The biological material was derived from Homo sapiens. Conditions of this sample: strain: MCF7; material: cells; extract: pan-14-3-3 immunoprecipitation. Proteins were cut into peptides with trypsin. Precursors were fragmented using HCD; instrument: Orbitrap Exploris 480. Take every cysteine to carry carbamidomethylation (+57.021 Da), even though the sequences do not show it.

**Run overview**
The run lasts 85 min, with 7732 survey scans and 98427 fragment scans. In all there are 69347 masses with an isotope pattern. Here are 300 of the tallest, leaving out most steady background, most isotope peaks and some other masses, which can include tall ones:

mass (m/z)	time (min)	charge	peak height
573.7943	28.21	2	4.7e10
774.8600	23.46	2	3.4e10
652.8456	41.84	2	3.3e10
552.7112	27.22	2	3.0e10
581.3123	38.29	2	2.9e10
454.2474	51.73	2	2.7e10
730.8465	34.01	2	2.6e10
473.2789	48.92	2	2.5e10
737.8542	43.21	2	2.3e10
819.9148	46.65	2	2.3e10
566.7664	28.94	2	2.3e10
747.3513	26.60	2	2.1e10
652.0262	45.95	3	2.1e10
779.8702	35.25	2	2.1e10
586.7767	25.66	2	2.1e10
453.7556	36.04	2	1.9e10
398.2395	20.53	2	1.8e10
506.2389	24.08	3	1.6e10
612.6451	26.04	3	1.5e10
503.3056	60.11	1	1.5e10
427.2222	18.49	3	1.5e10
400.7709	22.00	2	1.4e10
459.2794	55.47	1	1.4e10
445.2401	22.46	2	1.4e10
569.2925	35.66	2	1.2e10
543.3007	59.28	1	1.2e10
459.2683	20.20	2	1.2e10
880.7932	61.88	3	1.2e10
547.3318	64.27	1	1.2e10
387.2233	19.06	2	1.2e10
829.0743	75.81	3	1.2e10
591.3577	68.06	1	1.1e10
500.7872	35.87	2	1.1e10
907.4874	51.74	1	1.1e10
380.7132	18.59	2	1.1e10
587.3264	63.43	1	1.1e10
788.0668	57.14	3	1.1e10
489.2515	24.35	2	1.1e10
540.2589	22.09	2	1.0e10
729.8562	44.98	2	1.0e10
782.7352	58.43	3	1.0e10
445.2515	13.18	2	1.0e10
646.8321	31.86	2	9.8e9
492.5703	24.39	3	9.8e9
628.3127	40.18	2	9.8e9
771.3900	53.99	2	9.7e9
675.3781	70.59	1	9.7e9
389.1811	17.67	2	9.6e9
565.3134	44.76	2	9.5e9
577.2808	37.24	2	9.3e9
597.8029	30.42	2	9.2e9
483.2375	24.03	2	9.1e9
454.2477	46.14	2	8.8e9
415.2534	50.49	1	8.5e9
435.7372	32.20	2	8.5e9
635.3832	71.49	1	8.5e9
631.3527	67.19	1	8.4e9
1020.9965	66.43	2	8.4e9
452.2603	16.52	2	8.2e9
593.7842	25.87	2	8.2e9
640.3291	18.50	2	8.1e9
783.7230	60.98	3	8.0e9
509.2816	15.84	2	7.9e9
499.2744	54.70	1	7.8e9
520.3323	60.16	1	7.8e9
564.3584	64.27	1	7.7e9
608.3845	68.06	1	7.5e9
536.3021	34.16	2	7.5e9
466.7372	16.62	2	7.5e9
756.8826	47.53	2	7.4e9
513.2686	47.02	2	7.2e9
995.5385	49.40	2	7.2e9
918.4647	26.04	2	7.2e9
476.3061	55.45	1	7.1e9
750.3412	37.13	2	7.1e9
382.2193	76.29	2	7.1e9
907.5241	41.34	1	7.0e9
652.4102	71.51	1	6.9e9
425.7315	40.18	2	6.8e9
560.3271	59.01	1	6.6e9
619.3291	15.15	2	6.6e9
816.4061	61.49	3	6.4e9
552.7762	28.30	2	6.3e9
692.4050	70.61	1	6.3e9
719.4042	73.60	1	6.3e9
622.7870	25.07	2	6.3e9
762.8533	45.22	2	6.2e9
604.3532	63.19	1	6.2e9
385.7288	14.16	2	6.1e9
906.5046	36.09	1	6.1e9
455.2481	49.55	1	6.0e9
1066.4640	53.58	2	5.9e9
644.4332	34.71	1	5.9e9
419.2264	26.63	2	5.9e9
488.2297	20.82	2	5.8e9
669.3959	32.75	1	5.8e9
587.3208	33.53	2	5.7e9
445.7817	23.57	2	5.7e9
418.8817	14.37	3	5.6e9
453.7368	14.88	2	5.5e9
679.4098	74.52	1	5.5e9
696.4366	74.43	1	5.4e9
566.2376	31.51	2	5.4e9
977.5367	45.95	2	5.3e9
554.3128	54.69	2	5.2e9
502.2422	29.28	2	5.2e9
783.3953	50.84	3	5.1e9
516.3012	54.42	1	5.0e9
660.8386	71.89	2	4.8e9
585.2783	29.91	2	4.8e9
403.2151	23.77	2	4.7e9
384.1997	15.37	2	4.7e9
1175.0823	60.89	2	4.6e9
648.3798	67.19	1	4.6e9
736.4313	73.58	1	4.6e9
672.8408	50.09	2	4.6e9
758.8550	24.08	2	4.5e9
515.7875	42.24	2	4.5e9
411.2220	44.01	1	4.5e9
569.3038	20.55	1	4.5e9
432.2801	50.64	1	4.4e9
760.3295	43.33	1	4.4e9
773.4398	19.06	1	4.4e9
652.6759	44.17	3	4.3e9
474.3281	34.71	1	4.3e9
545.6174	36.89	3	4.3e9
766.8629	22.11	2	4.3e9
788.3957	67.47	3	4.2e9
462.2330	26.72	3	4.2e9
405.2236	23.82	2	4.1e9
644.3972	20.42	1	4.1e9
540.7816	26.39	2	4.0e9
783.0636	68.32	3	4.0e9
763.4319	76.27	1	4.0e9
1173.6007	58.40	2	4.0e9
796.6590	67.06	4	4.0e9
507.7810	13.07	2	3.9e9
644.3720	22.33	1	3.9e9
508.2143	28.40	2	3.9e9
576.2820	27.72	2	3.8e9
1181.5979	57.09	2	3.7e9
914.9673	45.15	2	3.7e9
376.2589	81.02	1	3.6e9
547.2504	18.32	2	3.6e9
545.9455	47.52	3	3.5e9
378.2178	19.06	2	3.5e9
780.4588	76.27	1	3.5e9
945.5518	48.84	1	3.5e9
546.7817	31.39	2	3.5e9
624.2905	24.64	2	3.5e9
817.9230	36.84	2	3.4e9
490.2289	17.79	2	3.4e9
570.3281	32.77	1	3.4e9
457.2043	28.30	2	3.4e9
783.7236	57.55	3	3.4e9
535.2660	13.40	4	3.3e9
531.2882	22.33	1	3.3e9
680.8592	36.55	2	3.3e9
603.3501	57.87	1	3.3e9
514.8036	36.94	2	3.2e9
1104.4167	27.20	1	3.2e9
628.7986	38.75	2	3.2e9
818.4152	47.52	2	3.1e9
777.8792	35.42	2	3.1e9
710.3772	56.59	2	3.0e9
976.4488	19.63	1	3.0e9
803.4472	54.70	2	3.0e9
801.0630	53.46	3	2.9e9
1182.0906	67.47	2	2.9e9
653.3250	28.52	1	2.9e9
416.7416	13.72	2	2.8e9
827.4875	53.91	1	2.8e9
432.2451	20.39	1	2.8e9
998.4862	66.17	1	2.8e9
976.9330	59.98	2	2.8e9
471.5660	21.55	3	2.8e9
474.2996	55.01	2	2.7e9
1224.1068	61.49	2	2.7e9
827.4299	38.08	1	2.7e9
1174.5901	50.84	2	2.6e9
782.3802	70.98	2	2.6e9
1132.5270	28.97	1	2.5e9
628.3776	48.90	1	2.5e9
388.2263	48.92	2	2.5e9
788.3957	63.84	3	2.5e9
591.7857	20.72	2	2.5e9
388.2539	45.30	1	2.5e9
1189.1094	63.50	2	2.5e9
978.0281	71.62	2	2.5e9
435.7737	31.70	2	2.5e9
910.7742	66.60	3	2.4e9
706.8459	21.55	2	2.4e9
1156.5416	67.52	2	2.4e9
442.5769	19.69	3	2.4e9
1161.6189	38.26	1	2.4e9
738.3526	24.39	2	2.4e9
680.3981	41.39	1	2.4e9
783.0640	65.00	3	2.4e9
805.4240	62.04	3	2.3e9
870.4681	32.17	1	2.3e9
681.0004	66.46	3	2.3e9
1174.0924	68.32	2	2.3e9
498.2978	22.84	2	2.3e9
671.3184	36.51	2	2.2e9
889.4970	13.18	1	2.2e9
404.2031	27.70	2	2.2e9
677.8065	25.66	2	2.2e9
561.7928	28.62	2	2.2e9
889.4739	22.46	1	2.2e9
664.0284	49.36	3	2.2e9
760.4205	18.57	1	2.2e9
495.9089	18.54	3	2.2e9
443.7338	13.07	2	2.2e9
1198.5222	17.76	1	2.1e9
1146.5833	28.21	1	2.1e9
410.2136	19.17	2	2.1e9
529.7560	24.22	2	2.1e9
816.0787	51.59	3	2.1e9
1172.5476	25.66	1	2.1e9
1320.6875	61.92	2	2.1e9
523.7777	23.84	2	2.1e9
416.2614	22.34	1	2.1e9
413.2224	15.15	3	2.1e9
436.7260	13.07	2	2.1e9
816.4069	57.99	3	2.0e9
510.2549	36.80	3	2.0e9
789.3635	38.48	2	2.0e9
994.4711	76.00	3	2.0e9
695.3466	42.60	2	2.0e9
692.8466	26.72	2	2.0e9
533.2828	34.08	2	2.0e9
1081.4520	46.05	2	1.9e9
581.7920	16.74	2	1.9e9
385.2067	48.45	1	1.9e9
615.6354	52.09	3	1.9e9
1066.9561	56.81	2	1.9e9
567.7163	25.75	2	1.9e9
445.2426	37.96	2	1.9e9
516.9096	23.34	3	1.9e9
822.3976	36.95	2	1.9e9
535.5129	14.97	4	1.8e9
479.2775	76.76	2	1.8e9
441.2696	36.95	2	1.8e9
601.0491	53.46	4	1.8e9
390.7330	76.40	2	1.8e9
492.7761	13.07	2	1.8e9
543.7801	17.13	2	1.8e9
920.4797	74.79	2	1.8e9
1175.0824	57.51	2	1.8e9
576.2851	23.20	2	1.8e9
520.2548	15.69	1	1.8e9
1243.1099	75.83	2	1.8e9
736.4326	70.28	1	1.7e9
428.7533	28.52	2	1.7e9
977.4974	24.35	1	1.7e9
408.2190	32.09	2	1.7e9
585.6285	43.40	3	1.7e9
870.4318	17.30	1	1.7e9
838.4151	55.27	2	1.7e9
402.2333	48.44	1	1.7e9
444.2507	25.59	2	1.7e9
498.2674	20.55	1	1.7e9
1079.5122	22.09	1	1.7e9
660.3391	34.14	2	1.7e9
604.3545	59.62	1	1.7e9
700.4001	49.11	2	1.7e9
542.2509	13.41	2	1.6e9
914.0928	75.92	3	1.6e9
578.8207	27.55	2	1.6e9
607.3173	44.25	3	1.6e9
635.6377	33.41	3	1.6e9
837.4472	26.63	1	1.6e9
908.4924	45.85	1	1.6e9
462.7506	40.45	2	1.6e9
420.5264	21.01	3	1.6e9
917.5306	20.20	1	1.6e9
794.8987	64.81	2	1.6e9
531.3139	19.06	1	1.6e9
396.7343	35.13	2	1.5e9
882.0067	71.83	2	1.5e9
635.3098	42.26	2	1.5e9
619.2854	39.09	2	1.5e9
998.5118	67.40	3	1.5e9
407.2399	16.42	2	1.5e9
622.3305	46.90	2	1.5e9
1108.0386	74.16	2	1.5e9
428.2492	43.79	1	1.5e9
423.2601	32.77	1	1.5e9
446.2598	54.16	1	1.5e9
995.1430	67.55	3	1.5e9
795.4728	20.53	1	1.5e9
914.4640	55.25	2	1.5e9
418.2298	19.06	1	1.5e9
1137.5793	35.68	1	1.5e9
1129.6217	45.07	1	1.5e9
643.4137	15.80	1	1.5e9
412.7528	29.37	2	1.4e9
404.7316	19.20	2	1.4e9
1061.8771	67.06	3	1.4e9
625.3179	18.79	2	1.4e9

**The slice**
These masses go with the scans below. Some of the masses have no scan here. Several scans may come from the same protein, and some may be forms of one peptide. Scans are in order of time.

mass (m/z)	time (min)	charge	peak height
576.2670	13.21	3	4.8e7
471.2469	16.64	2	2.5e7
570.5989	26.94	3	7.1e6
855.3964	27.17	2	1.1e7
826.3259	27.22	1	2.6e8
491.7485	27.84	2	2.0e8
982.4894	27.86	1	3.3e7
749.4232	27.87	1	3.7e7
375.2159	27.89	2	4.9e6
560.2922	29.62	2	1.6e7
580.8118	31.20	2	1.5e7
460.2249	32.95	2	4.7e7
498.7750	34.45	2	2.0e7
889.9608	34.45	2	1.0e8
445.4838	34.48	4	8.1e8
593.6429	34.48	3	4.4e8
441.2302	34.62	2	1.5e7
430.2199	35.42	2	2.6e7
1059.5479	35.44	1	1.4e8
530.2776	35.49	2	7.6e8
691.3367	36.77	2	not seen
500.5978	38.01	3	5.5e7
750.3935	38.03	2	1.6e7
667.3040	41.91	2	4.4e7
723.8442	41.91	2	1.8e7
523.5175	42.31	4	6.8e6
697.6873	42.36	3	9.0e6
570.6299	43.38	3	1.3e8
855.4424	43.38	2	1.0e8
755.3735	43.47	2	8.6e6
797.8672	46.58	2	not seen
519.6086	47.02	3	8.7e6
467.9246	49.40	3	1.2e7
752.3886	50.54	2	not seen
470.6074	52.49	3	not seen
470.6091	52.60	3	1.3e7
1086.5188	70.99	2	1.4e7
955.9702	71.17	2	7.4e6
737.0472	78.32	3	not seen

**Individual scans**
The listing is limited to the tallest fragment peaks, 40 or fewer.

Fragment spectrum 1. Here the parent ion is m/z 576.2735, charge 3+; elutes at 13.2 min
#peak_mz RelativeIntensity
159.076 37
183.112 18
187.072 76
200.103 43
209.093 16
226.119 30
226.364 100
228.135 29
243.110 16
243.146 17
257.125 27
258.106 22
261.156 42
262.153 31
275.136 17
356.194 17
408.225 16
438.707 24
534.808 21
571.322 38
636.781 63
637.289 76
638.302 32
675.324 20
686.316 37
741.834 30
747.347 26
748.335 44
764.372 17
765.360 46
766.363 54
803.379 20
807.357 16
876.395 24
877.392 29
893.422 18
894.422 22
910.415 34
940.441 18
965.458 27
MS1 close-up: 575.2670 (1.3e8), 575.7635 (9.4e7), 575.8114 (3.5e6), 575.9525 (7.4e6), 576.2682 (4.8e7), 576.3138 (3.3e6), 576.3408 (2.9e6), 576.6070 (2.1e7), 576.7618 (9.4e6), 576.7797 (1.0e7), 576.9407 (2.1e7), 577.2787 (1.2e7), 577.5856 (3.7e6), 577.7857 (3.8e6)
Matched peaks:
262.15 → y2+ +SR
675.32 → y5+ +HFE
803.38 → y6+ +Q
940.44 → y7+ +H
636.78 → y10++ +CAT
807.36 → y13++ +NQV
228.14 → b2+ +LN
356.19 → b3+ +Q
741.83 → y12-NH3++
637.29 → y10++ 13C
Match: LNQVCATHQHFESR (0.99)
Source protein: Unconventional myosin-Ib (MYO1B, O43795)

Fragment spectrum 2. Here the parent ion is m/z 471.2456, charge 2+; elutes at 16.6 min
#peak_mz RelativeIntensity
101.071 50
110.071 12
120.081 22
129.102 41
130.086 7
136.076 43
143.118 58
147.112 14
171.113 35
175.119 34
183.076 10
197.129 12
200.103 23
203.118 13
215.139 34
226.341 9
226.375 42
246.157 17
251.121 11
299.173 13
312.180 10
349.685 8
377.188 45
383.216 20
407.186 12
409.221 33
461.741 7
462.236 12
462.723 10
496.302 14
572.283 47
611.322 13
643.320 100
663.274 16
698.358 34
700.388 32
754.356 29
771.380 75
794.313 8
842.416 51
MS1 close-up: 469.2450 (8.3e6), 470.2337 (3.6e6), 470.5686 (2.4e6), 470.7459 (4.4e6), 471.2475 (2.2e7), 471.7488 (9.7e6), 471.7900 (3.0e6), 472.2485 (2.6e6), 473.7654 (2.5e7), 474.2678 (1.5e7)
Matched peaks:
175.12 → y1+ +R
246.16 → y2+ +A
409.22 → y3+ +Y
572.28 → y4+ +Y
643.32 → y5+ +A
771.38 → y6+ +Q
842.42 → y7+ +A
171.11 → b2+ +VA
299.17 → b3+ +Q
754.36 → y6-NH3+
143.12 → a2+
462.24 → parent-H2O++
200.10 → internal-AQ
101.07 → imm. Q
136.08 → imm. Y
Match: VAQAYYAR (0.99)
Source protein: Unconventional myosin-Ib (MYO1B, O43795)

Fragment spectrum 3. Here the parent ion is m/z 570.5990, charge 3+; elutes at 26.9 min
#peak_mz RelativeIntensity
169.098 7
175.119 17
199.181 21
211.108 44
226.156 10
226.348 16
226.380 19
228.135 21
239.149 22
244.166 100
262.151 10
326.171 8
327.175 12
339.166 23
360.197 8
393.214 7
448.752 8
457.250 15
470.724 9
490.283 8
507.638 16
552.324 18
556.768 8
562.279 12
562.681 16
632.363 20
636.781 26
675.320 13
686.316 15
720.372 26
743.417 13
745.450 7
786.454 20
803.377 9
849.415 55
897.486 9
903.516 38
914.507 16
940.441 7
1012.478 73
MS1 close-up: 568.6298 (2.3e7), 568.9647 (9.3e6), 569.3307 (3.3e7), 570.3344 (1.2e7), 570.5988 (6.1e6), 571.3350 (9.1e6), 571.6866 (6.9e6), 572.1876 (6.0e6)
Against scan 1, this peptide measures about 17.02 Da lighter. Recurring here: that scan's b2+, y2+, y5+, y6+, y7+ and y10++. Moved by the same mass: that scan's b3+ to 339.17.
Matched peaks:
175.12 → y1+ +R
262.15 → y2+ +S
675.32 → y5+ +HFE
803.38 → y6+ +Q
940.44 → y7+ +H
470.72 → y7++
556.77 → y9++ +AT
636.78 → y10++ +C
686.32 → y11++ +V
228.14 → b2+ +LN
339.17 → b3+ +Q[Ammonia-loss]
211.11 → b2-NH3+
Match: LNQ[Ammonia-loss]VCATHQHFESR (0.55); LN[Ammonia-loss]QVCATHQHFESR (0.20)
Same sequence; the site is what is uncertain.
Source protein: Unconventional myosin-Ib (MYO1B, O43795), if the peptide is right

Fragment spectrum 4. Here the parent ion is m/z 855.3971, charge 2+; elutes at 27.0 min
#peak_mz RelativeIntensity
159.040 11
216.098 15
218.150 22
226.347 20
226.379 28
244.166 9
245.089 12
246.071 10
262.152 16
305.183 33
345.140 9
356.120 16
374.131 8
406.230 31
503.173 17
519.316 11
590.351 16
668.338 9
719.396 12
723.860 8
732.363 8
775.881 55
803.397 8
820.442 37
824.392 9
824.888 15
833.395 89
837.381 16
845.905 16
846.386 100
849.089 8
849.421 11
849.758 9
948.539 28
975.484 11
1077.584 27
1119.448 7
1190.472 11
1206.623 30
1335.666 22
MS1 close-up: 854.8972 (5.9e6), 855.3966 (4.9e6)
Matched peaks: none made
Match: none found

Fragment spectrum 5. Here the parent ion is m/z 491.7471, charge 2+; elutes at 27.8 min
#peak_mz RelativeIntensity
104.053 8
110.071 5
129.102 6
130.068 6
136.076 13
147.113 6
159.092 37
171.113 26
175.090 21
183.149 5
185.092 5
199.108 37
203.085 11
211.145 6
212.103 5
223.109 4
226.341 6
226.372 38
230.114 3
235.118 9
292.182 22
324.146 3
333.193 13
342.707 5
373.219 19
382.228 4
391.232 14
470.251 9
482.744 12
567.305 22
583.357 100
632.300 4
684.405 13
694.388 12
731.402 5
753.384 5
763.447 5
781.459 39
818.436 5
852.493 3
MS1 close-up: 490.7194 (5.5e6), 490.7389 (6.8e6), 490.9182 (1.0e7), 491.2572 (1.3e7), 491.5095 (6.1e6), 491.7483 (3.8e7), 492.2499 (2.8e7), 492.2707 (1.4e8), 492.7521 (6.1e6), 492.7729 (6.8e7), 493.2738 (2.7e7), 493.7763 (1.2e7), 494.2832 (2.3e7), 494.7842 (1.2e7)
Matched peaks:
147.11 → y1+ +K
333.19 → y2+ +W
470.25 → y3+ +H
567.31 → y4+ +P
753.38 → y5+ +W
230.11 → b2+ +QT
129.10 → y1-H2O+
212.10 → b2-H2O+
632.30 → b5-H2O+
482.74 → parent-H2O++
110.07 → imm. H
159.09 → imm. W
Match: QTWPHWK (0.99)
Source protein: Unconventional myosin-Ib (MYO1B, O43795)
Further peaks fit a co-eluting peptide: MAPTPIPTR, charge 2, m/z 492.27; its peaks: b2+ 203.09, y3+ 373.22, y5+ 583.36, y6+ 684.41, y7+ 781.46, y8+ 852.49

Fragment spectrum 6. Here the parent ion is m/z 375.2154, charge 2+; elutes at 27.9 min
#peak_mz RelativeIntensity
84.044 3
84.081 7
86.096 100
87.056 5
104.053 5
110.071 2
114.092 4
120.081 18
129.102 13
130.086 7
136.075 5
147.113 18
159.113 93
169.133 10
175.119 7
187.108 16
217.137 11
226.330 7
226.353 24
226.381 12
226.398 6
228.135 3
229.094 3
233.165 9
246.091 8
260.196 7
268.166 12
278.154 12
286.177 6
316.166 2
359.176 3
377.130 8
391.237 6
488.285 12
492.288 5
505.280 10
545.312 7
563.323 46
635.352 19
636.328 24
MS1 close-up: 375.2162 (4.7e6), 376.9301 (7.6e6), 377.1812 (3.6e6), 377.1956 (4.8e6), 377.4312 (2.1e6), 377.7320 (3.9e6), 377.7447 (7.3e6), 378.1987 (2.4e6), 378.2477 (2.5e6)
Matched peaks:
147.11 → y1+ +K
278.15 → y2+ +M
391.24 → y3+ +L
492.29 → y4+ +T
563.32 → y5+ +A
187.11 → b2+ +SV
129.10 → y1-H2O+
130.09 → y1-NH3+
545.31 → y5-H2O+
159.11 → a2+
268.17 → internal-ATL-H2O
286.18 → internal-ATL
84.08 → imm. K-NH3
86.10 → imm. L/I
104.05 → imm. M
Match: SVATLMK (0.99)
Source protein: Unconventional myosin-Ib (MYO1B, O43795)

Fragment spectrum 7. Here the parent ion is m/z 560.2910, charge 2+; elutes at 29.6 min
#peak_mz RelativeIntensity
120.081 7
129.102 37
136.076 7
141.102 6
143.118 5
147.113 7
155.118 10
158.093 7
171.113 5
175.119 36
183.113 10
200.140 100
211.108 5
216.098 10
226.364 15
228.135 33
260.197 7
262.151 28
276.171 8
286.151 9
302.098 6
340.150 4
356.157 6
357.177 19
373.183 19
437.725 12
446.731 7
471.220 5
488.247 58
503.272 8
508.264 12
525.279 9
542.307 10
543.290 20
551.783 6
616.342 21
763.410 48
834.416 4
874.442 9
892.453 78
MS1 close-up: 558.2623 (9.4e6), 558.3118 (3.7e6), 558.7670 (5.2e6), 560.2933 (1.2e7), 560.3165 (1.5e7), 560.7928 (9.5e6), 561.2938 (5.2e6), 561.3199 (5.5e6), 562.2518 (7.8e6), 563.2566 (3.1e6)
Matched peaks:
175.12 → y1+ +R
262.15 → y2+ +S
488.25 → y4+ +PE
616.34 → y5+ +K
763.41 → y6+ +F
892.45 → y7+ +E
446.73 → y7++
503.27 → y8++ +I
228.14 → b2+ +NI
357.18 → b3+ +E
158.09 → y1-NH3+
373.18 → y3-H2O+
471.22 → y4-NH3+
874.44 → y7-H2O+
437.73 → y7-H2O++
211.11 → b2-NH3+
340.15 → b3-NH3+
200.14 → a2+
551.78 → parent-NH3++
276.17 → internal-FK
120.08 → imm. F
Match: NIEFKPESR (0.99)
Source protein: Unconventional myosin-Ib (MYO1B, O43795)

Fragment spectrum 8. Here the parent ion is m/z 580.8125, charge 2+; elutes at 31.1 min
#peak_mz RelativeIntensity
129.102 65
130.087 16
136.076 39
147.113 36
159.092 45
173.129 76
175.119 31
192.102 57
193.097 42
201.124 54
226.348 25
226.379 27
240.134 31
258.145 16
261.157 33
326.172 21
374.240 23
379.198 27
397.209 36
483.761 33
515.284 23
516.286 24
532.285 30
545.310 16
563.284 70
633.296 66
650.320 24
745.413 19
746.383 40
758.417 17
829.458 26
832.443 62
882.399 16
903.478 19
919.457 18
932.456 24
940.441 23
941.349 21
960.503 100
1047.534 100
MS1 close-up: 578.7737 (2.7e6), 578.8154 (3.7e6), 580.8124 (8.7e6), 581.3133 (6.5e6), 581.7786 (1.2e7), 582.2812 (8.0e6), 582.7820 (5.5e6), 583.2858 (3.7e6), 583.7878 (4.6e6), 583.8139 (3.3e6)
Matched peaks:
147.11 → y1+ +K
261.16 → y2+ +N
374.24 → y3+ +L
745.41 → y6+ +EEL
832.44 → y7+ +S
903.48 → y8+ +A
960.50 → y9+ +G
1047.53 → y10+ +S
201.12 → b2+ +LS
258.15 → b3+ +G
129.10 → y1-H2O+
130.09 → y1-NH3+
240.13 → b3-H2O+
173.13 → a2+
Match: LSGASEELLNK (0.99)
Source protein: Unconventional myosin-Ib (MYO1B, O43795)

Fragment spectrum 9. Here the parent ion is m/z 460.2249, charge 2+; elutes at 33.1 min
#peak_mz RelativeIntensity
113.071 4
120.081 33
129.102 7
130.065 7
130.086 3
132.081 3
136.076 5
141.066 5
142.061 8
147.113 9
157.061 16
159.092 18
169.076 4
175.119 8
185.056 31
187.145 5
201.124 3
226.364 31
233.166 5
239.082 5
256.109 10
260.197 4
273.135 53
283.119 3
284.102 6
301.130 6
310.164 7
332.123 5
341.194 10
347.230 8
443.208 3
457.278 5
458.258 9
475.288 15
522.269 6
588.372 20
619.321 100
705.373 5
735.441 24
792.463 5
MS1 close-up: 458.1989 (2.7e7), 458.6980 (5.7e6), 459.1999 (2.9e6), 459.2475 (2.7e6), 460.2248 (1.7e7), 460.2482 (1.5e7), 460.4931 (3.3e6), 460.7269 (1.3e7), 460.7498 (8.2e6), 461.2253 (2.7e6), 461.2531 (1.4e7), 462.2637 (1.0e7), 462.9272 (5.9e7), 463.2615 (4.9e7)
Matched peaks: none made
Match: no confident match

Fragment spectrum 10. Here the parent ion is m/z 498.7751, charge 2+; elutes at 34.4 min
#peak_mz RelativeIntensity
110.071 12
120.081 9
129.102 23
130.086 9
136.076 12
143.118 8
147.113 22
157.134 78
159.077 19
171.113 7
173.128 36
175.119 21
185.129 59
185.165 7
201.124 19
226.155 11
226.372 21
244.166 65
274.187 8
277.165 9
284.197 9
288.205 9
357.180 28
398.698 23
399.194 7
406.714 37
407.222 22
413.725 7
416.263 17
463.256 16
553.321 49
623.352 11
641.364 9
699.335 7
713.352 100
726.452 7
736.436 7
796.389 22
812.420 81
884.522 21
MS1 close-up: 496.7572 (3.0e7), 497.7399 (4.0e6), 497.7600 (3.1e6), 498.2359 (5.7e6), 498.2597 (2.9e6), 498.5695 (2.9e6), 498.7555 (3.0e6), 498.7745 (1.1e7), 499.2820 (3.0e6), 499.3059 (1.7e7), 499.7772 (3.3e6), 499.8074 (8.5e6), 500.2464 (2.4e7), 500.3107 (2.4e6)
Matched peaks:
175.12 → y1+ +R
288.21 → y2+ +I
416.26 → y3+ +Q
553.32 → y4+ +H
277.17 → y4++
713.35 → y5+ +C
357.18 → y5++
812.42 → y6+ +V
406.71 → y6++
463.26 → y7++ +L
185.13 → b2+ +AL
284.20 → b3+ +V
157.13 → a2+
110.07 → imm. H
Match: ALVCHQIR (0.99)
Source protein: Unconventional myosin-Ib (MYO1B, O43795)

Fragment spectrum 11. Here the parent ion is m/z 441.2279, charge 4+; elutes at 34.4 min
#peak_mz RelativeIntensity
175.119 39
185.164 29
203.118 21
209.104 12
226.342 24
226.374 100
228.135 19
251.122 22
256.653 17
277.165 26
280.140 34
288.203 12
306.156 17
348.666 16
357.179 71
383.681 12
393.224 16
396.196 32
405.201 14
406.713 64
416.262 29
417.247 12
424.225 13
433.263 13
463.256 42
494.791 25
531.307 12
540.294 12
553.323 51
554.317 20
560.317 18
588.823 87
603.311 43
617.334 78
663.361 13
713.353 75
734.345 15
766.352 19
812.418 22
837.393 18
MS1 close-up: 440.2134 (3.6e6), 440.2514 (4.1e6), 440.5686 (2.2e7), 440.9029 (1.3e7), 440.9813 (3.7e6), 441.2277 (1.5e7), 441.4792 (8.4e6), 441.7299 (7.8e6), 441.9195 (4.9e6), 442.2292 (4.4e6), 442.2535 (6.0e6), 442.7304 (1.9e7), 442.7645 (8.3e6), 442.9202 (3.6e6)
Against scan 10, this peptide measures about 765.35 Da heavier. Recurring here: that scan's y3+, y4+, y4++, y5+, y5++, y6+, y6++ and y7++.
Matched peaks:
175.12 → y1+ +R
288.20 → y2+ +I
416.26 → y3+ +Q
553.32 → y4+ +H
277.17 → y4++
713.35 → y5+ +C
357.18 → y5++
812.42 → y6+ +V
406.71 → y6++
463.26 → y7++ +L
280.14 → b3+ +AAH
393.22 → b4+ +I
540.29 → b5+ +F
766.35 → b7+ +N[Ammonia-loss]E
383.68 → b7++
837.39 → b8+ +A
348.67 → y5-NH3++
209.10 → internal-AH
Match: AAHIFN[Ammonia-loss]EALVCHQIR (0.75)
Source protein: Unconventional myosin-Ib (MYO1B, O43795), if the peptide is right

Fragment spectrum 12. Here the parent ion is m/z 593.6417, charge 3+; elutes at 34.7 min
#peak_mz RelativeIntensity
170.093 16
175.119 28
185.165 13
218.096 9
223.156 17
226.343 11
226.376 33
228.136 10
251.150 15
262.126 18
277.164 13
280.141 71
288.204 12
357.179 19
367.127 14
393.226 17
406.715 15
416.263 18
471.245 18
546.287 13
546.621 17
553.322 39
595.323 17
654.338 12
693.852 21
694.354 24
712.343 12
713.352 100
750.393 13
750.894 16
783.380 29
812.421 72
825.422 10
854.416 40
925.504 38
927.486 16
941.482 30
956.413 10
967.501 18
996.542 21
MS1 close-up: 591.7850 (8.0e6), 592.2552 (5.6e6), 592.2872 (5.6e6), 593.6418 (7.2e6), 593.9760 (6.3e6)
Against scan 10, this peptide measures about 782.37 Da heavier. Shared peaks include that scan's y2+, y3+, y4+, y4++, y5+, y5++, y6+ and y6++. Moved by the same mass: that scan's b2+ to 967.50 (b9+ here).
Matched peaks:
175.12 → y1+ +R
288.20 → y2+ +I
416.26 → y3+ +Q
553.32 → y4+ +H
277.16 → y4++
713.35 → y5+ +C
357.18 → y5++
812.42 → y6+ +V
406.72 → y6++
925.50 → y7+ +L
996.54 → y8+ +A
693.85 → y11++ +FNE
750.39 → y12++ +I
546.29 → y13+++ +H
280.14 → b3+ +AAH
393.23 → b4+ +I
654.34 → b6+ +FN
783.38 → b7+ +E
854.42 → b8+ +A
967.50 → b9+ +L
223.16 → internal-HI-CO
251.15 → internal-HI
546.62 → y13+++ 13C
694.35 → y11++ 13C
750.89 → y12++ 13C
Match: AAHIFNEALVCHQIR (0.99)
Source protein: Unconventional myosin-Ib (MYO1B, O43795)

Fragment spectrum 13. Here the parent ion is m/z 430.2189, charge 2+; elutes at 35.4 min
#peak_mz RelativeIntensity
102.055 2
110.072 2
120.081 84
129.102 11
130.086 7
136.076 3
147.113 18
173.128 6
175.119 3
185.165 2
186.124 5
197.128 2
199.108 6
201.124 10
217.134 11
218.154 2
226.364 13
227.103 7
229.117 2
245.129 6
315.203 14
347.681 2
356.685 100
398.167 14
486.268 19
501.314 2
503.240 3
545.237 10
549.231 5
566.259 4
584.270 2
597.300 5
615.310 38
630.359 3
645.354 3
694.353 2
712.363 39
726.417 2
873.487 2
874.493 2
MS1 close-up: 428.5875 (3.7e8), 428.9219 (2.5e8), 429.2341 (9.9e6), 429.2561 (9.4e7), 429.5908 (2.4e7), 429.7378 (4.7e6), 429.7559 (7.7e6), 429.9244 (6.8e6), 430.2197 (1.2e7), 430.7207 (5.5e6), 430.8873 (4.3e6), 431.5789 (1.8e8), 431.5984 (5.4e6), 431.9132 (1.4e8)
Matched peaks:
147.11 → y1+ +K
315.20 → y3+ +PA
486.27 → y5+ +GN
615.31 → y6+ +E
712.36 → y7+ +P
356.69 → y7++
245.13 → b2+ +FP
545.24 → b5+ +EGN
129.10 → y1-H2O+
130.09 → y1-NH3+
201.12 → y2-NH3+
597.30 → y6-H2O+
694.35 → y7-H2O+
347.68 → y7-H2O++
217.13 → a2+
199.11 → internal-PE-CO
227.10 → internal-PE
398.17 → internal-PEGN
566.26 → internal-PEGNPA
102.06 → imm. E
120.08 → imm. F
Match: FPEGNPAK (0.99)
Source protein: Unconventional myosin-Ib (MYO1B, O43795)

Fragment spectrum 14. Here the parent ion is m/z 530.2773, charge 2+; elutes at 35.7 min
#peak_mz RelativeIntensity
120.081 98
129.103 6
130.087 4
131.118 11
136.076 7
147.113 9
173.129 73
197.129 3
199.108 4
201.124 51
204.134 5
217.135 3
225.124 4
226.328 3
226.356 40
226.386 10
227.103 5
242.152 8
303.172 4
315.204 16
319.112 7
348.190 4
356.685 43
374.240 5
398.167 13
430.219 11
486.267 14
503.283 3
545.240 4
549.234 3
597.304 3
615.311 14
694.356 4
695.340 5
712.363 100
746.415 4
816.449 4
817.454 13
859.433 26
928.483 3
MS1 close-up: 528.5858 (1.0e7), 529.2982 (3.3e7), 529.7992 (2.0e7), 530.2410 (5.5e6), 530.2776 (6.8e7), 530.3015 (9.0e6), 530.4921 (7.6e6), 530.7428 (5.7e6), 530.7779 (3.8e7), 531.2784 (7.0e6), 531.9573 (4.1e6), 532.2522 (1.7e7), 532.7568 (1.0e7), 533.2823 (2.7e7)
Relative to scan 13, the neutral mass is about 200.12 Da heavier. Shared peaks include scan 13's y1+, y3+, y5+, y6+, y7+ and y7++.
Matched peaks:
147.11 → y1+ +K
315.20 → y3+ +PA
486.27 → y5+ +GN
615.31 → y6+ +E
712.36 → y7+ +P
356.69 → y7++
859.43 → y8+ +F
430.22 → y8++
201.12 → b2+ +SL
348.19 → b3+ +F
129.10 → y1-H2O+
130.09 → y1-NH3+
597.30 → y6-H2O+
694.36 → y7-H2O+
695.34 → y7-NH3+
173.13 → a2+
199.11 → internal-PE-CO
227.10 → internal-PE
398.17 → internal-PEGN
120.08 → imm. F
Match: SLFPEGNPAK (0.99)
Source protein: Unconventional myosin-Ib (MYO1B, O43795)

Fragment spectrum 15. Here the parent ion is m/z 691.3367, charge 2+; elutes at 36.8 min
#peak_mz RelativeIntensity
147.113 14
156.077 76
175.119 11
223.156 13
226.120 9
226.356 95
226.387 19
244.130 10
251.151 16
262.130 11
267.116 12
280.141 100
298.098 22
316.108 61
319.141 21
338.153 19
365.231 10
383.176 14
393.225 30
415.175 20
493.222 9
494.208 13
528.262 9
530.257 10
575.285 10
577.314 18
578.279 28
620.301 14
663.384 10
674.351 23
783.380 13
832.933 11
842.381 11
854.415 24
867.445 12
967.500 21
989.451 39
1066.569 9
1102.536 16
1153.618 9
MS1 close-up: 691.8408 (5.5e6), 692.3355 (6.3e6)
Compared with scan 12, this peptide measures about 397.24 Da lighter. Shared peaks include scan 12's b3+, b4+, b7+, b8+ and b9+. Shifted by that mass: that scan's y4+ to 156.08 (y1+ here), y5+ to 316.11 (y2+ here), y6+ to 415.18 (y3+ here), y7+ to 528.26 (y4+ here).
Matched peaks:
156.08 → y1+ +H
316.11 → y2+ +C
415.18 → y3+ +V
528.26 → y4+ +L
842.38 → y7+ +NEA
989.45 → y8+ +F
1102.54 → y9+ +I
620.30 → y10++ +H
280.14 → b3+ +AAH
393.23 → b4+ +I
783.38 → b7+ +FNE
854.42 → b8+ +A
967.50 → b9+ +L
1066.57 → b10+ +V
298.10 → y2-H2O+
262.13 → b3-H2O+
365.23 → a4+
223.16 → internal-HI-CO
251.15 → internal-HI
Match: AAHIFNEALVCH (0.99)
Source protein: Unconventional myosin-Ib (MYO1B, O43795)

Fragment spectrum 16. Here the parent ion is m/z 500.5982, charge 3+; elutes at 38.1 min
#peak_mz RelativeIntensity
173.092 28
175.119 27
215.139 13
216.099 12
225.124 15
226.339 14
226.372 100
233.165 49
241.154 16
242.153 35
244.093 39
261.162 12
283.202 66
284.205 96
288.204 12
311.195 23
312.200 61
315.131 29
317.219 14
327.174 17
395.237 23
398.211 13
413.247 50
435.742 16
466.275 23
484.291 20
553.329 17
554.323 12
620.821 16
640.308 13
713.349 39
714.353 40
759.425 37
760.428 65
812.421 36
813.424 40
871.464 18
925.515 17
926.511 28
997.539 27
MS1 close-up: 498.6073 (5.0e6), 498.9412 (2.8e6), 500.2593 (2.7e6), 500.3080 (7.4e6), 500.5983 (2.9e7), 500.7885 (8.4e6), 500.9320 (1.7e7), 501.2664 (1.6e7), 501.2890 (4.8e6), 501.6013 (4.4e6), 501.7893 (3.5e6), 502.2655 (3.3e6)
Against scan 12, this peptide measures about 279.13 Da lighter. Recurring here: that scan's y1+, y2+, y4+, y5+, y6+ and y7+.
Matched peaks:
175.12 → y1+ +R
288.20 → y2+ +I
553.33 → y4+ +HQ
713.35 → y5+ +C
812.42 → y6+ +V
925.52 → y7+ +L
261.16 → b2+ +IF
233.17 → a2+
Match: IFNEALVCHQIR (0.99)
Source protein: Unconventional myosin-Ib (MYO1B, O43795)

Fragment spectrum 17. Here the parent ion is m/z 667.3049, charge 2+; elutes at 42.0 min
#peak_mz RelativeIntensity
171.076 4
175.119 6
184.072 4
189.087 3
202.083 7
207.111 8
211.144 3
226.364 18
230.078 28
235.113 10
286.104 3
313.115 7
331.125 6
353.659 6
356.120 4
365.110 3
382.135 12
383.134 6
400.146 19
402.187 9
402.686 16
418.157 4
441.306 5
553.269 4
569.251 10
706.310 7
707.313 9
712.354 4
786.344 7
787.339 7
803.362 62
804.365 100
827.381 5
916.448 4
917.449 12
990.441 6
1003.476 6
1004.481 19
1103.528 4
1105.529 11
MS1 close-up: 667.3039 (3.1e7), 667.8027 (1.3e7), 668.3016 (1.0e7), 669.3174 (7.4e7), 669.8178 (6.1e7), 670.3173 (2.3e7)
Matched peaks:
175.12 → y1+ +R
569.25 → y4+ +SCF
706.31 → y5+ +H
353.66 → y5++
803.36 → y6+ +P
402.19 → y6++
916.45 → y7+ +L
1003.48 → y8+ +S
230.08 → b2+ +ND
331.13 → b3+ +T
418.16 → b4+ +S
313.12 → b3-H2O+
400.15 → b4-H2O+
202.08 → a2+
171.08 → internal-TS-H2O
189.09 → internal-TS
211.14 → internal-LP
Match: NDTSLPHSCFR (0.99)
Source protein: Unconventional myosin-Ib (MYO1B, O43795)

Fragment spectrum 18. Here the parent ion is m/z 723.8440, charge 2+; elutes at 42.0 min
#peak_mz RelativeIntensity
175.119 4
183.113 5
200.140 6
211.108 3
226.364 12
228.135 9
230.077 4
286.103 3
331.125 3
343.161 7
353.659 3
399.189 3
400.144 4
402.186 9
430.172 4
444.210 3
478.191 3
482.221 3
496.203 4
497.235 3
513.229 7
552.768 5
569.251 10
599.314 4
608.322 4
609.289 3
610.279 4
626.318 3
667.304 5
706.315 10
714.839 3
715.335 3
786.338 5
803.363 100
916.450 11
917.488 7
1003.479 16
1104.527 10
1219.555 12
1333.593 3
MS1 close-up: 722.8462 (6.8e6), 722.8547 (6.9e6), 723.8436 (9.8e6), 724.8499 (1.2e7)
Against scan 17, this peptide measures about 113.08 Da heavier. The two peak together, so the shorter may have broken off the longer in the ion source. The peaks in common include that scan's y1+, y4+, y5+, y6+, y6++, y7+ and y8+. Moved by the same mass: scan 17's b2+ to 343.16 (b3+ here), b3+ to 444.21 (b4+ here).
Matched peaks:
175.12 → y1+ +R
482.22 → y3+ +CF
569.25 → y4+ +S
706.32 → y5+ +H
803.36 → y6+ +P
402.19 → y6++
916.45 → y7+ +L
1003.48 → y8+ +S
1104.53 → y9+ +T
552.77 → y9++
1219.56 → y10+ +D
610.28 → y10++
1333.59 → y11+ +N
667.30 → y11++
228.14 → b2+ +LN
343.16 → b3+ +D
444.21 → b4+ +T
786.34 → y6-NH3+
211.11 → b2-NH3+
513.23 → b5-H2O+
626.32 → b6-H2O+
200.14 → a2+
714.84 → parent-H2O++
715.34 → parent-NH3++
230.08 → internal-ND
331.13 → internal-NDT
Match: LNDTSLPHSCFR (0.99)
Source protein: Unconventional myosin-Ib (MYO1B, O43795)

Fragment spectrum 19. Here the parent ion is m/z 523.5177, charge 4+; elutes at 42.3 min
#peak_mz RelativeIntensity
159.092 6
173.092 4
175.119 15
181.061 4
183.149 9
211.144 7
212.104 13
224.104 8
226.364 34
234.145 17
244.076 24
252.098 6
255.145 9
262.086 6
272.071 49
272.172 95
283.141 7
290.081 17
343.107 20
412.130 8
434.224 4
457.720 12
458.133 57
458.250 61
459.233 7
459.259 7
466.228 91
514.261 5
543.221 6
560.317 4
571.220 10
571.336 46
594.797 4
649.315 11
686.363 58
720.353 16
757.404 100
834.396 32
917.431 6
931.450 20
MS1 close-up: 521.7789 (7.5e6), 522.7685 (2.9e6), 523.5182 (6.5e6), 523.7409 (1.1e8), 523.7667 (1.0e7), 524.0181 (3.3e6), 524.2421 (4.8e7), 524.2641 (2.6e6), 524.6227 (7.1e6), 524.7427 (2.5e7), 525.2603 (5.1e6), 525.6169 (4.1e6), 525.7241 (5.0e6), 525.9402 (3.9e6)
Matched peaks:
175.12 → y1+ +R
560.32 → y5+
594.80 → y10++
514.26 → b10-H2O++
159.09 → imm. W
Match: CKEAVTTIAAYWHGTQVR (0.60)
Source protein: a variant or close relative of Unconventional myosin-Ib (MYO1B, O43795), if the peptide is right

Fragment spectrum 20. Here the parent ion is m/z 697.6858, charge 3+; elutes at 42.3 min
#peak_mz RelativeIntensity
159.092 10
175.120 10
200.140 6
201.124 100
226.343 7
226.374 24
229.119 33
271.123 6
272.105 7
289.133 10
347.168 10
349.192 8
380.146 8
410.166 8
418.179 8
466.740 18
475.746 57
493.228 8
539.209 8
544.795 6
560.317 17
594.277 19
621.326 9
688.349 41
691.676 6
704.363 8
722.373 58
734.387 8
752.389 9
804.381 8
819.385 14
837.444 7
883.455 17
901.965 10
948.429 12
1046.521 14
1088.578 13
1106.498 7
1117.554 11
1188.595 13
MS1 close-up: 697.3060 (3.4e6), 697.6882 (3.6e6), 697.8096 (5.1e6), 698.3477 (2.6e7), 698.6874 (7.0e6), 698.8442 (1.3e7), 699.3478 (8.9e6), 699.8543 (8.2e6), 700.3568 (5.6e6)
Matched peaks:
175.12 → y1+ +R
560.32 → y5+
349.19 → y6++ +H
883.46 → y7+ +W
1046.52 → y8+ +Y
1117.55 → y9+ +A
1188.60 → y10+ +A
752.39 → y13++ +TTI
837.44 → y15++ +AV
901.97 → y16++ +E
289.13 → b2+ +CK
418.18 → b3+ +E
271.12 → b2-H2O+
272.11 → b2-NH3+
159.09 → imm. W
Match: CKEAVTTIAAYWHGTQVR (0.99)
Source protein: a variant or close relative of Unconventional myosin-Ib (MYO1B, O43795)
Further peaks fit a co-eluting peptide: EGTGTEMPMIGDR, charge 2, m/z 697.31; its peaks: y3+ 347.17, y6+ 688.35, y7+ 819.39, y8+ 948.43, y10+ 1106.50

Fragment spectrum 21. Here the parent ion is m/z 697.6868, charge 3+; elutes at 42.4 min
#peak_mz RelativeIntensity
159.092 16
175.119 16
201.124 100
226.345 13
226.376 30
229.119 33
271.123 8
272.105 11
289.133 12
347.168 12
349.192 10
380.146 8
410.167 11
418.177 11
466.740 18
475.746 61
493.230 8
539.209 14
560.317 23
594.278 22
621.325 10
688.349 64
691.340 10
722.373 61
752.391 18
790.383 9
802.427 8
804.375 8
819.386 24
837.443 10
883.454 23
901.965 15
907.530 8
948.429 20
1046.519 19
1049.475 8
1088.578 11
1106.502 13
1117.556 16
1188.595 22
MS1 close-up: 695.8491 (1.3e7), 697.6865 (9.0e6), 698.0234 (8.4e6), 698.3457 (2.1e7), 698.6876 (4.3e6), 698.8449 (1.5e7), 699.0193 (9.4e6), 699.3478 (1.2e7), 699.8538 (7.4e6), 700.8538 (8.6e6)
The same precursor as scan 20 and at about the same time. Recurring here: that scan's y6++, y7+, y8+, y9+, y10+, y13++, y15++ and y16++.
Matched peaks:
175.12 → y1+ +R
560.32 → y5+
349.19 → y6++ +H
883.45 → y7+ +W
1046.52 → y8+ +Y
1117.56 → y9+ +A
1188.60 → y10+ +A
752.39 → y13++ +TTI
837.44 → y15++ +AV
901.97 → y16++ +E
289.13 → b2+ +CK
418.18 → b3+ +E
790.38 → b7+
271.12 → b2-H2O+
272.11 → b2-NH3+
159.09 → imm. W
Match: CKEAVTTIAAYWHGTQVR (0.99)
Source protein: a variant or close relative of Unconventional myosin-Ib (MYO1B, O43795)
Further peaks fit a co-eluting peptide: EGTGTEMPMIGDR, charge 2, m/z 697.31; its peaks: y3+ 347.17, y6+ 688.35, y7+ 819.39, y8+ 948.43, y9+ 1049.48, y10+ 1106.50

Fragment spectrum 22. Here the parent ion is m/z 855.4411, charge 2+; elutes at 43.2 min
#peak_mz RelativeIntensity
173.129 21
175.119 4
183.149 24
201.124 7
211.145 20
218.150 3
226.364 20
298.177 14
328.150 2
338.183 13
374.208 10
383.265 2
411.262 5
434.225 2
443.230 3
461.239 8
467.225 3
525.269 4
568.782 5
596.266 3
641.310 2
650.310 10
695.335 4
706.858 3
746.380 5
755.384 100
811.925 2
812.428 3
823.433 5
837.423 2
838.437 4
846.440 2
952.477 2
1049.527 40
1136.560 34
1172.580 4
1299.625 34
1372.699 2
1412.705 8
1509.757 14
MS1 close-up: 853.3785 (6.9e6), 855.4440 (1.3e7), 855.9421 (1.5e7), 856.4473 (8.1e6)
Matched peaks:
175.12 → y1+ +R
338.18 → y2+ +Y
467.23 → y3+ +E
596.27 → y4+ +E
695.34 → y5+ +V
823.43 → y6+ +K
952.48 → y7+ +E
1049.53 → y8+ +P
525.27 → y8++
1136.56 → y9+ +S
568.78 → y9++
1299.63 → y10+ +Y
650.31 → y10++
1412.71 → y11+ +I
706.86 → y11++
1509.76 → y12+ +P
755.38 → y12++
811.93 → y13++ +L
201.12 → b2+ +SL
298.18 → b3+ +P
411.26 → b4+ +I
1372.70 → b12+
641.31 → y10-H2O++
746.38 → y12-H2O++
173.13 → a2+
383.27 → a4+
846.44 → parent-H2O++
183.15 → internal-LP-CO
211.15 → internal-LP
374.21 → internal-PIY
461.24 → internal-PIYS
812.43 → y13++ 13C
Match: SLPIYSPEKVEEYR (0.99)
Source protein: Unconventional myosin-Ib (MYO1B, O43795)

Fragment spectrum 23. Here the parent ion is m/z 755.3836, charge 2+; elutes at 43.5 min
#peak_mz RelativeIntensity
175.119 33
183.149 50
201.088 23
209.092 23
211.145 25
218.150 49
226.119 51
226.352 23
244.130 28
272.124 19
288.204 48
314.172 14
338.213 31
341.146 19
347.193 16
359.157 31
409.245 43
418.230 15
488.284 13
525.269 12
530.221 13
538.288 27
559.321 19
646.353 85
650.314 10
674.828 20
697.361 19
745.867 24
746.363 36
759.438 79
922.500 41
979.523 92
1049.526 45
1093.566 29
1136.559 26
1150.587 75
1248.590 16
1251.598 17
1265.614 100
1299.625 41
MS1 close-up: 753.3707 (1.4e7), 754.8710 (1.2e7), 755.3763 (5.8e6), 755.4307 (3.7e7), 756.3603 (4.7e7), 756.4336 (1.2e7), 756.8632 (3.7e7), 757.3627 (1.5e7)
Relative to scan 22, this peptide measures about 200.12 Da lighter. Recurring here: scan 22's y1+, y8+, y8++, y9+, y10+ and y10++. Shifted by that mass: that scan's b4+ to 211.15 (b2+ here).
Matched peaks:
175.12 → y1+ +R
1049.53 → y8+
525.27 → y8++
1136.56 → y9+ +S
1299.63 → y10+ +Y
650.31 → y10++
211.15 → b2+ +PI
183.15 → a2+
Match: PIYSPEKVEEYR (0.80)
Source protein: Unconventional myosin-Ib (MYO1B, O43795), if the peptide is right

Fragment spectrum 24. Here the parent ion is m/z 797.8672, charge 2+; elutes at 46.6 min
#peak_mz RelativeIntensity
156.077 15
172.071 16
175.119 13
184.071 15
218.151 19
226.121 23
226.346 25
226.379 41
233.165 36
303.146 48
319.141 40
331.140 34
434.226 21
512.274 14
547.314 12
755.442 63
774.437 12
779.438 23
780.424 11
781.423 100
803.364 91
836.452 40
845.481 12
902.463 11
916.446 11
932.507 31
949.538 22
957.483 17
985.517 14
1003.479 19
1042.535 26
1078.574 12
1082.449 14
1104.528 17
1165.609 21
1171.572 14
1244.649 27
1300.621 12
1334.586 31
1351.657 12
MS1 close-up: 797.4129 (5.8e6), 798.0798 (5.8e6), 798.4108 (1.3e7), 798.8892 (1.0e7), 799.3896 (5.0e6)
Relative to scan 18, the neutral mass is about 148.05 Da heavier. Shared peaks include scan 18's y1+, y6+, y7+, y8+ and y9+.
Matched peaks:
175.12 → y1+ +R
803.36 → y6+
916.45 → y7+ +L
1003.48 → y8+ +S
1104.53 → y9+ +T
1334.59 → y11+ +N[Deamidated]D
233.17 → a2+
Match: FLN[Deamidated]DTSLPHSCFR (0.95)
Source protein: Unconventional myosin-Ib (MYO1B, O43795)

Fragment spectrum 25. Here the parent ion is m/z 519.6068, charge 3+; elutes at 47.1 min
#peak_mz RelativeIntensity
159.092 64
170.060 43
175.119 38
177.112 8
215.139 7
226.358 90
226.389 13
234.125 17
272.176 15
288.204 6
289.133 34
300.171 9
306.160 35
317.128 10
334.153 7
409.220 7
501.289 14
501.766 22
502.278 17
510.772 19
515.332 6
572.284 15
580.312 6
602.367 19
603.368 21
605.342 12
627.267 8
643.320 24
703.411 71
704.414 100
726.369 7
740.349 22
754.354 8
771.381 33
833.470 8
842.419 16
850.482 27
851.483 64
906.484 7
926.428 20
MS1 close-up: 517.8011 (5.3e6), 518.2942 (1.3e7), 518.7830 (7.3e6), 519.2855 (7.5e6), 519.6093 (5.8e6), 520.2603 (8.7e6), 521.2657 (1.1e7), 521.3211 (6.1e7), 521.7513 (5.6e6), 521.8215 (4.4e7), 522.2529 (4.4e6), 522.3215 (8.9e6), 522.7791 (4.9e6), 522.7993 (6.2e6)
Against scan 2, the neutral mass is about 615.32 Da heavier. The peaks in common include scan 2's y1+, y3+, y4+, y5+, y6+ and y7+.
Matched peaks:
175.12 → y1+ +R
409.22 → y3+ +YA
572.28 → y4+ +Y
643.32 → y5+ +A
771.38 → y6+ +Q
842.42 → y7+ +A
754.35 → y6-NH3+
Match: VSTTLNVAQAYYAR (0.99)
Source protein: Unconventional myosin-Ib (MYO1B, O43795)

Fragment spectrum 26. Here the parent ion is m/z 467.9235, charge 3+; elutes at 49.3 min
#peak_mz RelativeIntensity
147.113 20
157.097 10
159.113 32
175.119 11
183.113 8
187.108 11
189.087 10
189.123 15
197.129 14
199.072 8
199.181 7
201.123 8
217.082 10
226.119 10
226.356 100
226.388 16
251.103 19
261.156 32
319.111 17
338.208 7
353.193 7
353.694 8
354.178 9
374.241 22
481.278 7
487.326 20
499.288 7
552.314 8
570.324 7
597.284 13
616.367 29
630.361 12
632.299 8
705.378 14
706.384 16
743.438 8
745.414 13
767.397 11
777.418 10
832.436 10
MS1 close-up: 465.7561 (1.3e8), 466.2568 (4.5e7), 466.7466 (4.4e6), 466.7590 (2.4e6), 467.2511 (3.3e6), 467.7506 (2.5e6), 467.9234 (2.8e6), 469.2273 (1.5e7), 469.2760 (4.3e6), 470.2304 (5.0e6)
Relative to scan 8, this peptide measures about 241.14 Da heavier. Shared peaks include scan 8's y1+, y2+, y3+, y6+ and y7+. Moved by the same mass: scan 8's b3+ to 499.29 (b5+ here).
Matched peaks:
147.11 → y1+ +K
261.16 → y2+ +N
374.24 → y3+ +L
487.33 → y4+ +L
616.37 → y5+ +E
745.41 → y6+ +E
832.44 → y7+ +S
499.29 → b5+
570.32 → b6+ +A
338.21 → b3-NH3+
481.28 → b5-H2O+
552.31 → b6-H2O+
Match: QLLSGASEELLNK (0.99)
Source protein: Unconventional myosin-Ib (MYO1B, O43795)

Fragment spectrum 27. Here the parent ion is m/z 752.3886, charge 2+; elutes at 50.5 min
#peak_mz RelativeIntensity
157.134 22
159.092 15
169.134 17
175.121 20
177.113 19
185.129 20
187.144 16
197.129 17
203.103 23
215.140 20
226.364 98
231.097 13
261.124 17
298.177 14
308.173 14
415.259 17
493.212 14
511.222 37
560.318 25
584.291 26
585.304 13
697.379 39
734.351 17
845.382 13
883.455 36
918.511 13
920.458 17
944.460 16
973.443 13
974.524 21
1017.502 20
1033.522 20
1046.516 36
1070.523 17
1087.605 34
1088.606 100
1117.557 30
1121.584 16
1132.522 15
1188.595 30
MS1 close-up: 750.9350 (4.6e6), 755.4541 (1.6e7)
Compared with scan 20, the neutral mass is about 587.27 Da lighter. Shared peaks include that scan's y1+, y5+, y7+, y8+, y9+ and y10+.
Matched peaks:
175.12 → y1+ +R
560.32 → y5+
697.38 → y6+ +H
883.46 → y7+ +W
1046.52 → y8+ +Y
1117.56 → y9+ +A
1188.60 → y10+ +A
203.10 → b2+ +TT
944.46 → b8+
298.18 → b3-H2O+
159.09 → imm. W
Match: TTIAAYWHGTQVR (0.99)
Source protein: a variant or close relative of Unconventional myosin-Ib (MYO1B, O43795)

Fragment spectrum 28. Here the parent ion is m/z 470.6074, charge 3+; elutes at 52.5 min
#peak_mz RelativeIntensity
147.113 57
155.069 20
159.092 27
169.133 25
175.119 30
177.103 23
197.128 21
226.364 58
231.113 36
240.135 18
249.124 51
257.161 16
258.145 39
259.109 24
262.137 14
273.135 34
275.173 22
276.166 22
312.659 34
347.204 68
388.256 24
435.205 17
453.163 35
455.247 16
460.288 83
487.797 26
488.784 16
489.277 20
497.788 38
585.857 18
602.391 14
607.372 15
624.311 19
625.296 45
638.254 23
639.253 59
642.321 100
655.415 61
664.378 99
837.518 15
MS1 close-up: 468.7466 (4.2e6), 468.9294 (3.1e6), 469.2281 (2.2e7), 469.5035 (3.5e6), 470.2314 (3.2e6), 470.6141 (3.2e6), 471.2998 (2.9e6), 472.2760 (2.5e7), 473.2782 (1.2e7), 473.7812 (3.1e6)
Matched peaks:
147.11 → y1+ +K
275.17 → y2+ +Q
388.26 → y3+ +I
655.42 → y6+ +AT[Dehydrated]L
642.32 → b5+
455.25 → b8++ +LAT[Dehydrated]
257.16 → y2-H2O+
258.15 → y2-NH3+
497.79 → y9-H2O++
624.31 → b5-H2O+
625.30 → b5-NH3+
312.66 → b5-H2O++
Match: QRLEDLAT[Dehydrated]LIQK (0.60)
Source protein: Unconventional myosin-Ib (MYO1B, O43795), if the peptide is right

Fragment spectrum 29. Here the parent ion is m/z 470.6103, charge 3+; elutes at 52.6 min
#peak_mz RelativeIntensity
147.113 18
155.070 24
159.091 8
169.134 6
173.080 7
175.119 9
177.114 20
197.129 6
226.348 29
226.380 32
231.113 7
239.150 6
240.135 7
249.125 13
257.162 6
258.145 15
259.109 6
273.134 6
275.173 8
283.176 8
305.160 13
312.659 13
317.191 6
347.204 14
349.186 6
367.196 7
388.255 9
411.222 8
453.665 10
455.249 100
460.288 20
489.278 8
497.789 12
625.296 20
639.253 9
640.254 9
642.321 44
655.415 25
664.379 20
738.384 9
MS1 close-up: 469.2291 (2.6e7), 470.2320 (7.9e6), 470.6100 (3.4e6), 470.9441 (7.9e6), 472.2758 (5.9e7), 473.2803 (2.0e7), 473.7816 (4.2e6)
Matched peaks:
147.11 → y1+ +K
275.17 → y2+ +Q
388.26 → y3+ +I
655.42 → y6+ +AT[Dehydrated]L
642.32 → b5+
455.25 → b8++ +LAT[Dehydrated]
257.16 → y2-H2O+
258.15 → y2-NH3+
497.79 → y9-H2O++
625.30 → b5-NH3+
312.66 → b5-H2O++
738.38 → b6-NH3+
169.13 → internal-T[Dehydrated]L-CO
197.13 → internal-T[Dehydrated]L
Match: QRLEDLAT[Dehydrated]LIQK (0.85)
Source protein: Unconventional myosin-Ib (MYO1B, O43795)

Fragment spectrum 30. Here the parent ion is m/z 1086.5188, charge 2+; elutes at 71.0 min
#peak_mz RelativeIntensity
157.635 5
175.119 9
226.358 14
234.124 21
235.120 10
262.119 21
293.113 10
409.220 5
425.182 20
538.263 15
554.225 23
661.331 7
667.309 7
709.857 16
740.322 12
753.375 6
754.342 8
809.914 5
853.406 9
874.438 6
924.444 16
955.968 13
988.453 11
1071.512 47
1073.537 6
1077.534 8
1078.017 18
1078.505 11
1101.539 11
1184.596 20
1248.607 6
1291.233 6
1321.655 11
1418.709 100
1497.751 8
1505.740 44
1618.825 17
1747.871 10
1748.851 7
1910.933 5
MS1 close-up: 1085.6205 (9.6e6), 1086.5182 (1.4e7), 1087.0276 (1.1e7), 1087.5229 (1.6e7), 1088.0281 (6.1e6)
Matched peaks:
175.12 → y1+ +R
409.22 → y3+ +AY
538.26 → y4+ +E
740.32 → y6+ +SD
853.41 → y7+ +L
924.44 → y8+ +A
1071.51 → y9+ +F
1184.60 → y10+ +I
1321.66 → y11+ +H
661.33 → y11++
1418.71 → y12+ +P
709.86 → y12++
1505.74 → y13+ +S
753.38 → y13++
1618.83 → y14+ +L
809.91 → y14++
1747.87 → y15+ +E
874.44 → y15++
1910.93 → y16+ +Y
955.97 → y16++
262.12 → b2+ +NF
425.18 → b3+ +Y
554.23 → b4+ +E
667.31 → b5+ +L
754.34 → b6+ +S
988.45 → b8+ +PH
1101.54 → b9+ +I
1248.61 → b10+ +F
234.12 → a2+
1073.54 → a9+
1078.02 → parent-NH3++
235.12 → internal-PH
293.11 → internal-YE
Match: NFYELSPHIFALSDEAYR (0.99)
Source protein: Unconventional myosin-Ib (MYO1B, O43795)

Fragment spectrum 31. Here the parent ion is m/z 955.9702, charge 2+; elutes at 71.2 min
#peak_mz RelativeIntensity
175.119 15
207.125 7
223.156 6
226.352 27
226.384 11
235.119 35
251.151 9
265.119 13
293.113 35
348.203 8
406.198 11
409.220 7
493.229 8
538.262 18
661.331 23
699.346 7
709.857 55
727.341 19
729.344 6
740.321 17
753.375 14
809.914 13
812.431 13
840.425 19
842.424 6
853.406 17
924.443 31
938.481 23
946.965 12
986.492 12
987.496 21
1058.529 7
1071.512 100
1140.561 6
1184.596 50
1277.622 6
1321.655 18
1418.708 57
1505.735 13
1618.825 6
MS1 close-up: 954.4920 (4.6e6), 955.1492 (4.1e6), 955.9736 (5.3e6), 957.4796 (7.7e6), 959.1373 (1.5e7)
Against scan 30, the neutral mass is about 261.10 Da lighter. The peaks in common include that scan's y11+, y11++, y12+, y12++, y13+, y13++, y14+ and y14++. Moved by the same mass: that scan's b8+ to 727.34 (b6+ here), b9+ to 840.43 (b7+ here), b10+ to 987.50 (b8+ here).
Matched peaks:
175.12 → y1+ +R
409.22 → y3+ +AY
538.26 → y4+ +E
740.32 → y6+ +SD
853.41 → y7+ +L
924.44 → y8+ +A
1071.51 → y9+ +F
1184.60 → y10+ +I
1321.66 → y11+ +H
661.33 → y11++
1418.71 → y12+ +P
709.86 → y12++
1505.74 → y13+ +S
753.38 → y13++
1618.83 → y14+ +L
809.91 → y14++
293.11 → b2+ +YE
406.20 → b3+ +L
493.23 → b4+ +S
727.34 → b6+ +PH
840.43 → b7+ +I
987.50 → b8+ +F
1058.53 → b9+ +A
265.12 → a2+
699.35 → a6+
812.43 → a7+
946.97 → parent-H2O++
207.13 → internal-PH-CO
223.16 → internal-HI-CO
235.12 → internal-PH
251.15 → internal-HI
348.20 → internal-PHI
Match: YELSPHIFALSDEAYR (0.99)
Source protein: Unconventional myosin-Ib (MYO1B, O43795)

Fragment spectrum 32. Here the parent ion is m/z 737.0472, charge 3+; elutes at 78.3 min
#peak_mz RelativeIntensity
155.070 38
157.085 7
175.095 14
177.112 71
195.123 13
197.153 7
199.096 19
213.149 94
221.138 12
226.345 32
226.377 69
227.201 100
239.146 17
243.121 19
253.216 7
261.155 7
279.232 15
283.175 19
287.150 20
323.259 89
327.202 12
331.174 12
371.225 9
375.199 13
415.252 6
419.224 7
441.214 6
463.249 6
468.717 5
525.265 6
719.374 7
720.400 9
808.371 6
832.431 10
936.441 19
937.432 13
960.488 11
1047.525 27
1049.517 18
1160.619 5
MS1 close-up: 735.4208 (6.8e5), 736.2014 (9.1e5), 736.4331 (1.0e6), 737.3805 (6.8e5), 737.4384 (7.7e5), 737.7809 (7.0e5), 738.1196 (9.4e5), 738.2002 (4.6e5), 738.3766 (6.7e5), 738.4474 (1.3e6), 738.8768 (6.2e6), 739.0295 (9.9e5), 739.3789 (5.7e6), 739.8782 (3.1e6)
Against scan 8, this peptide measures about 1048.51 Da heavier. Shared peaks include scan 8's y2+, y7+, y9+ and y10+.
Matched peaks:
261.16 → y2+ +NK
832.43 → y7+
960.49 → y9+ +GA
1047.53 → y10+ +S
1160.62 → y11+ +L
808.37 → b6+
936.44 → b7+ +Q
468.72 → b7++
1049.52 → b8+ +L
525.27 → b8++
Match: NFHVFYQLLSGASEELLNK (0.90)
Source protein: Unconventional myosin-Ib (MYO1B, O43795)

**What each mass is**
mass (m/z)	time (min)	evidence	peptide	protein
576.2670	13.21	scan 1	LNQVCATHQHFESR	MYO1B
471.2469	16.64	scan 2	VAQAYYAR	MYO1B
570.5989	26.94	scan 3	LNQ[Ammonia-loss]VCATHQHFESR (uncertain)	MYO1B, if the peptide is right
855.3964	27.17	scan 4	unknown	-
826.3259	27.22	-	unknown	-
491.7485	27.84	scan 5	QTWPHWK	MYO1B
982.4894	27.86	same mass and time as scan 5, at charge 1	QTWPHWK	MYO1B
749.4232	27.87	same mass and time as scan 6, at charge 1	SVATLMK	MYO1B
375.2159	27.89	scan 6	SVATLMK	MYO1B
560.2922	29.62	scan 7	NIEFKPESR	MYO1B
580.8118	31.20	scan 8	LSGASEELLNK	MYO1B
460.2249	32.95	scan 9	unknown	-
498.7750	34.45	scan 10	ALVCHQIR	MYO1B
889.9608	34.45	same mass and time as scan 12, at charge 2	AAHIFNEALVCHQIR	MYO1B
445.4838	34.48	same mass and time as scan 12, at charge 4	AAHIFNEALVCHQIR	MYO1B
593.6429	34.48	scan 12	AAHIFNEALVCHQIR	MYO1B
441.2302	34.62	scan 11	AAHIFN[Ammonia-loss]EALVCHQIR (uncertain)	MYO1B, if the peptide is right
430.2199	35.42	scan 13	FPEGNPAK	MYO1B
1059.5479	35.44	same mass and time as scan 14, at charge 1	SLFPEGNPAK	MYO1B
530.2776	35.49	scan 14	SLFPEGNPAK	MYO1B
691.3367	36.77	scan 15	AAHIFNEALVCH	MYO1B
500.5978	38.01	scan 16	IFNEALVCHQIR	MYO1B
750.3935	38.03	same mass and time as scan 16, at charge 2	IFNEALVCHQIR	MYO1B
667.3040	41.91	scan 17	NDTSLPHSCFR	MYO1B
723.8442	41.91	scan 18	LNDTSLPHSCFR	MYO1B
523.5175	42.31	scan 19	CKEAVTTIAAYWHGTQVR (uncertain)	a variant or close relative of MYO1B, if the peptide is right
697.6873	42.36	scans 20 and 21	CKEAVTTIAAYWHGTQVR	a variant or close relative of MYO1B
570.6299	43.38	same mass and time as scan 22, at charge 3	SLPIYSPEKVEEYR	MYO1B
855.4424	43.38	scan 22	SLPIYSPEKVEEYR	MYO1B
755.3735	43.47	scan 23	PIYSPEKVEEYR (uncertain)	MYO1B, if the peptide is right
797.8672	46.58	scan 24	FLN[Deamidated]DTSLPHSCFR	MYO1B
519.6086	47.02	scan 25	VSTTLNVAQAYYAR	MYO1B
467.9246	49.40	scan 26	QLLSGASEELLNK	MYO1B
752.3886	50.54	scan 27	TTIAAYWHGTQVR	a variant or close relative of MYO1B
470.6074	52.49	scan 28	QRLEDLAT[Dehydrated]LIQK (uncertain)	MYO1B, if the peptide is right
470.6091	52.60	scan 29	QRLEDLAT[Dehydrated]LIQK	MYO1B
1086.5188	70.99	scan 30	NFYELSPHIFALSDEAYR	MYO1B
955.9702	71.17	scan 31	YELSPHIFALSDEAYR	MYO1B
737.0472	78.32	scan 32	NFHVFYQLLSGASEELLNK	MYO1B

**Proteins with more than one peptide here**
- Scans 1, 2, 5, 6, 7, 8, 10, 12, 13, 14, 15, 16, 17, 18, 20, 21, 22, 24, 25, 26, 27, 29, 30, 31 and 32: 24 peptides of Unconventional myosin-Ib (MYO1B, O43795) or of its close relatives. Scans 3, 11, 19, 23 and 28 may belong here too.